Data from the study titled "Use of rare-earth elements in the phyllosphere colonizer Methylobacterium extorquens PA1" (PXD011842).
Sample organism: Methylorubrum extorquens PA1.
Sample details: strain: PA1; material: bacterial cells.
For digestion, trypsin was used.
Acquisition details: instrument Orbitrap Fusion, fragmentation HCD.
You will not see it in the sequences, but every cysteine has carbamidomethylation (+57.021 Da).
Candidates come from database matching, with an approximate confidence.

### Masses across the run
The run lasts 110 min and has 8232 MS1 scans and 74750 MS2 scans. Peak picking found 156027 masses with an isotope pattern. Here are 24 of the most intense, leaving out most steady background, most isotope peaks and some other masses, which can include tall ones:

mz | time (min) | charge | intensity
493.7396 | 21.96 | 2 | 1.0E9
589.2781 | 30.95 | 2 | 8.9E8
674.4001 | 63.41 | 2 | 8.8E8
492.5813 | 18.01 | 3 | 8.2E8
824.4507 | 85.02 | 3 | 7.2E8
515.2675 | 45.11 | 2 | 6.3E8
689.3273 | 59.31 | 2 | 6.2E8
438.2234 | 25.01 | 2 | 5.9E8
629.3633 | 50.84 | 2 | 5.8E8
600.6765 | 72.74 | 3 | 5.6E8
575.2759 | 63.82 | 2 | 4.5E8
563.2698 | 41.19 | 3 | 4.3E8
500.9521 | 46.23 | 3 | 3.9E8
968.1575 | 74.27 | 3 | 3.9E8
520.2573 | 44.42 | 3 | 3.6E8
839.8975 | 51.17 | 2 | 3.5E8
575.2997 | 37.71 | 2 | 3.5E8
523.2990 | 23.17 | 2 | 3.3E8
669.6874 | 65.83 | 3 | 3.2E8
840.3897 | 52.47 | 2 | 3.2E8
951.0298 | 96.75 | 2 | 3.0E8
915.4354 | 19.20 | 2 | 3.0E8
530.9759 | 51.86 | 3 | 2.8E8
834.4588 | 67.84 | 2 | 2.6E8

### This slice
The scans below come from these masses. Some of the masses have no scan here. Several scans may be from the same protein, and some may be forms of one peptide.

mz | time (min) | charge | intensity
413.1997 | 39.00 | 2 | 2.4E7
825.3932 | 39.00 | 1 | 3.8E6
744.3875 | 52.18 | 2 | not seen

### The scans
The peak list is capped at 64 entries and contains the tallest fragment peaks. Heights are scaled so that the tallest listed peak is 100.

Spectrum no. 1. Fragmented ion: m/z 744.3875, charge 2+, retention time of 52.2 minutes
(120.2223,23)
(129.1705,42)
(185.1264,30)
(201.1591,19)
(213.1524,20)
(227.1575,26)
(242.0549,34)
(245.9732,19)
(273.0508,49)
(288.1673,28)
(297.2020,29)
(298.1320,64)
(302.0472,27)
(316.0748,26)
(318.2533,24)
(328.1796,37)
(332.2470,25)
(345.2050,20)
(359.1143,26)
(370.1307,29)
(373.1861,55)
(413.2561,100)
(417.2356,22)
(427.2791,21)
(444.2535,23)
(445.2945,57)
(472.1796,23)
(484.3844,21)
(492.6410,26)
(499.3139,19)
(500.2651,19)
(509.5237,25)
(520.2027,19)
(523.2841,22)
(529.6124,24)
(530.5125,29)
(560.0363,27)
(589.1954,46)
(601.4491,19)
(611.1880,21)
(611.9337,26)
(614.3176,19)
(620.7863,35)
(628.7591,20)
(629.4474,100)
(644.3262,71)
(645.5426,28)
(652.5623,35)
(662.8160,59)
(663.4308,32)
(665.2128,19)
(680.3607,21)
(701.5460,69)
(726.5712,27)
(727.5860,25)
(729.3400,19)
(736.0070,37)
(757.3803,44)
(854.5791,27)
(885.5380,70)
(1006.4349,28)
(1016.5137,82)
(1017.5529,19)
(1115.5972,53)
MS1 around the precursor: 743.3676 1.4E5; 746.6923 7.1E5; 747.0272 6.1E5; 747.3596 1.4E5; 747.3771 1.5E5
Ranking:
  ALGMVMQLPERDK (0.90)
Peak identities: 185.1264 = b2 | 373.1861 = b4 | 644.3262 = y5 | 662.8160 = b12-NH3++ | 1016.5137 = y8 | 1115.5972 = y9

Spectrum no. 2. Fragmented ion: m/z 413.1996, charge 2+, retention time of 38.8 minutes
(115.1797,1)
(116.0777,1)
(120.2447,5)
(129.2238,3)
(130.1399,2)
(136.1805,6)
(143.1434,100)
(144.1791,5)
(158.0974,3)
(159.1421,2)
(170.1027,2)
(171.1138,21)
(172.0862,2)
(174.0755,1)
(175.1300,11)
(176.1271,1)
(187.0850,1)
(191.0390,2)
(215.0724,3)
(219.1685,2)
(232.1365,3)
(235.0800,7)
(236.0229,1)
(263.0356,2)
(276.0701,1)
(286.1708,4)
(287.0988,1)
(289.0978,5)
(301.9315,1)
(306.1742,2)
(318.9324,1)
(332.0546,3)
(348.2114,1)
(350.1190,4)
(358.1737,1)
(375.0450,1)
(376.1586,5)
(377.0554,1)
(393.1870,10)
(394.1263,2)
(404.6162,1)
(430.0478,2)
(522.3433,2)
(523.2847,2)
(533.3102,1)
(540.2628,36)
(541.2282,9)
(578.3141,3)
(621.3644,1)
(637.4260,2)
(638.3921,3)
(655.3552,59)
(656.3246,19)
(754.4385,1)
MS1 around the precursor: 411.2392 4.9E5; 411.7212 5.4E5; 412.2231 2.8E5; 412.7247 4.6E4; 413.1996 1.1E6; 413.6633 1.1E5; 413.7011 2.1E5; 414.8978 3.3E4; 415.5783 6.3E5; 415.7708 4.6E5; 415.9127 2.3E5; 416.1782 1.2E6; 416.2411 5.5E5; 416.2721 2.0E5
Ranking:
  AVDFSMR (0.99)
Peak identities: 158.0974 = y1-NH3 | 171.1138 = b2 | 376.1586 = y3-NH3 | 393.1870 = y3 | 540.2628 = y4

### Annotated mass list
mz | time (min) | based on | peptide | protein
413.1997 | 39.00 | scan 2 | AVDFSMR | rpsB
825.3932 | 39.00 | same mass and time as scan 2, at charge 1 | AVDFSMR | rpsB
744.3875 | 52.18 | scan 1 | ALGMVMQLPERDK | ftsH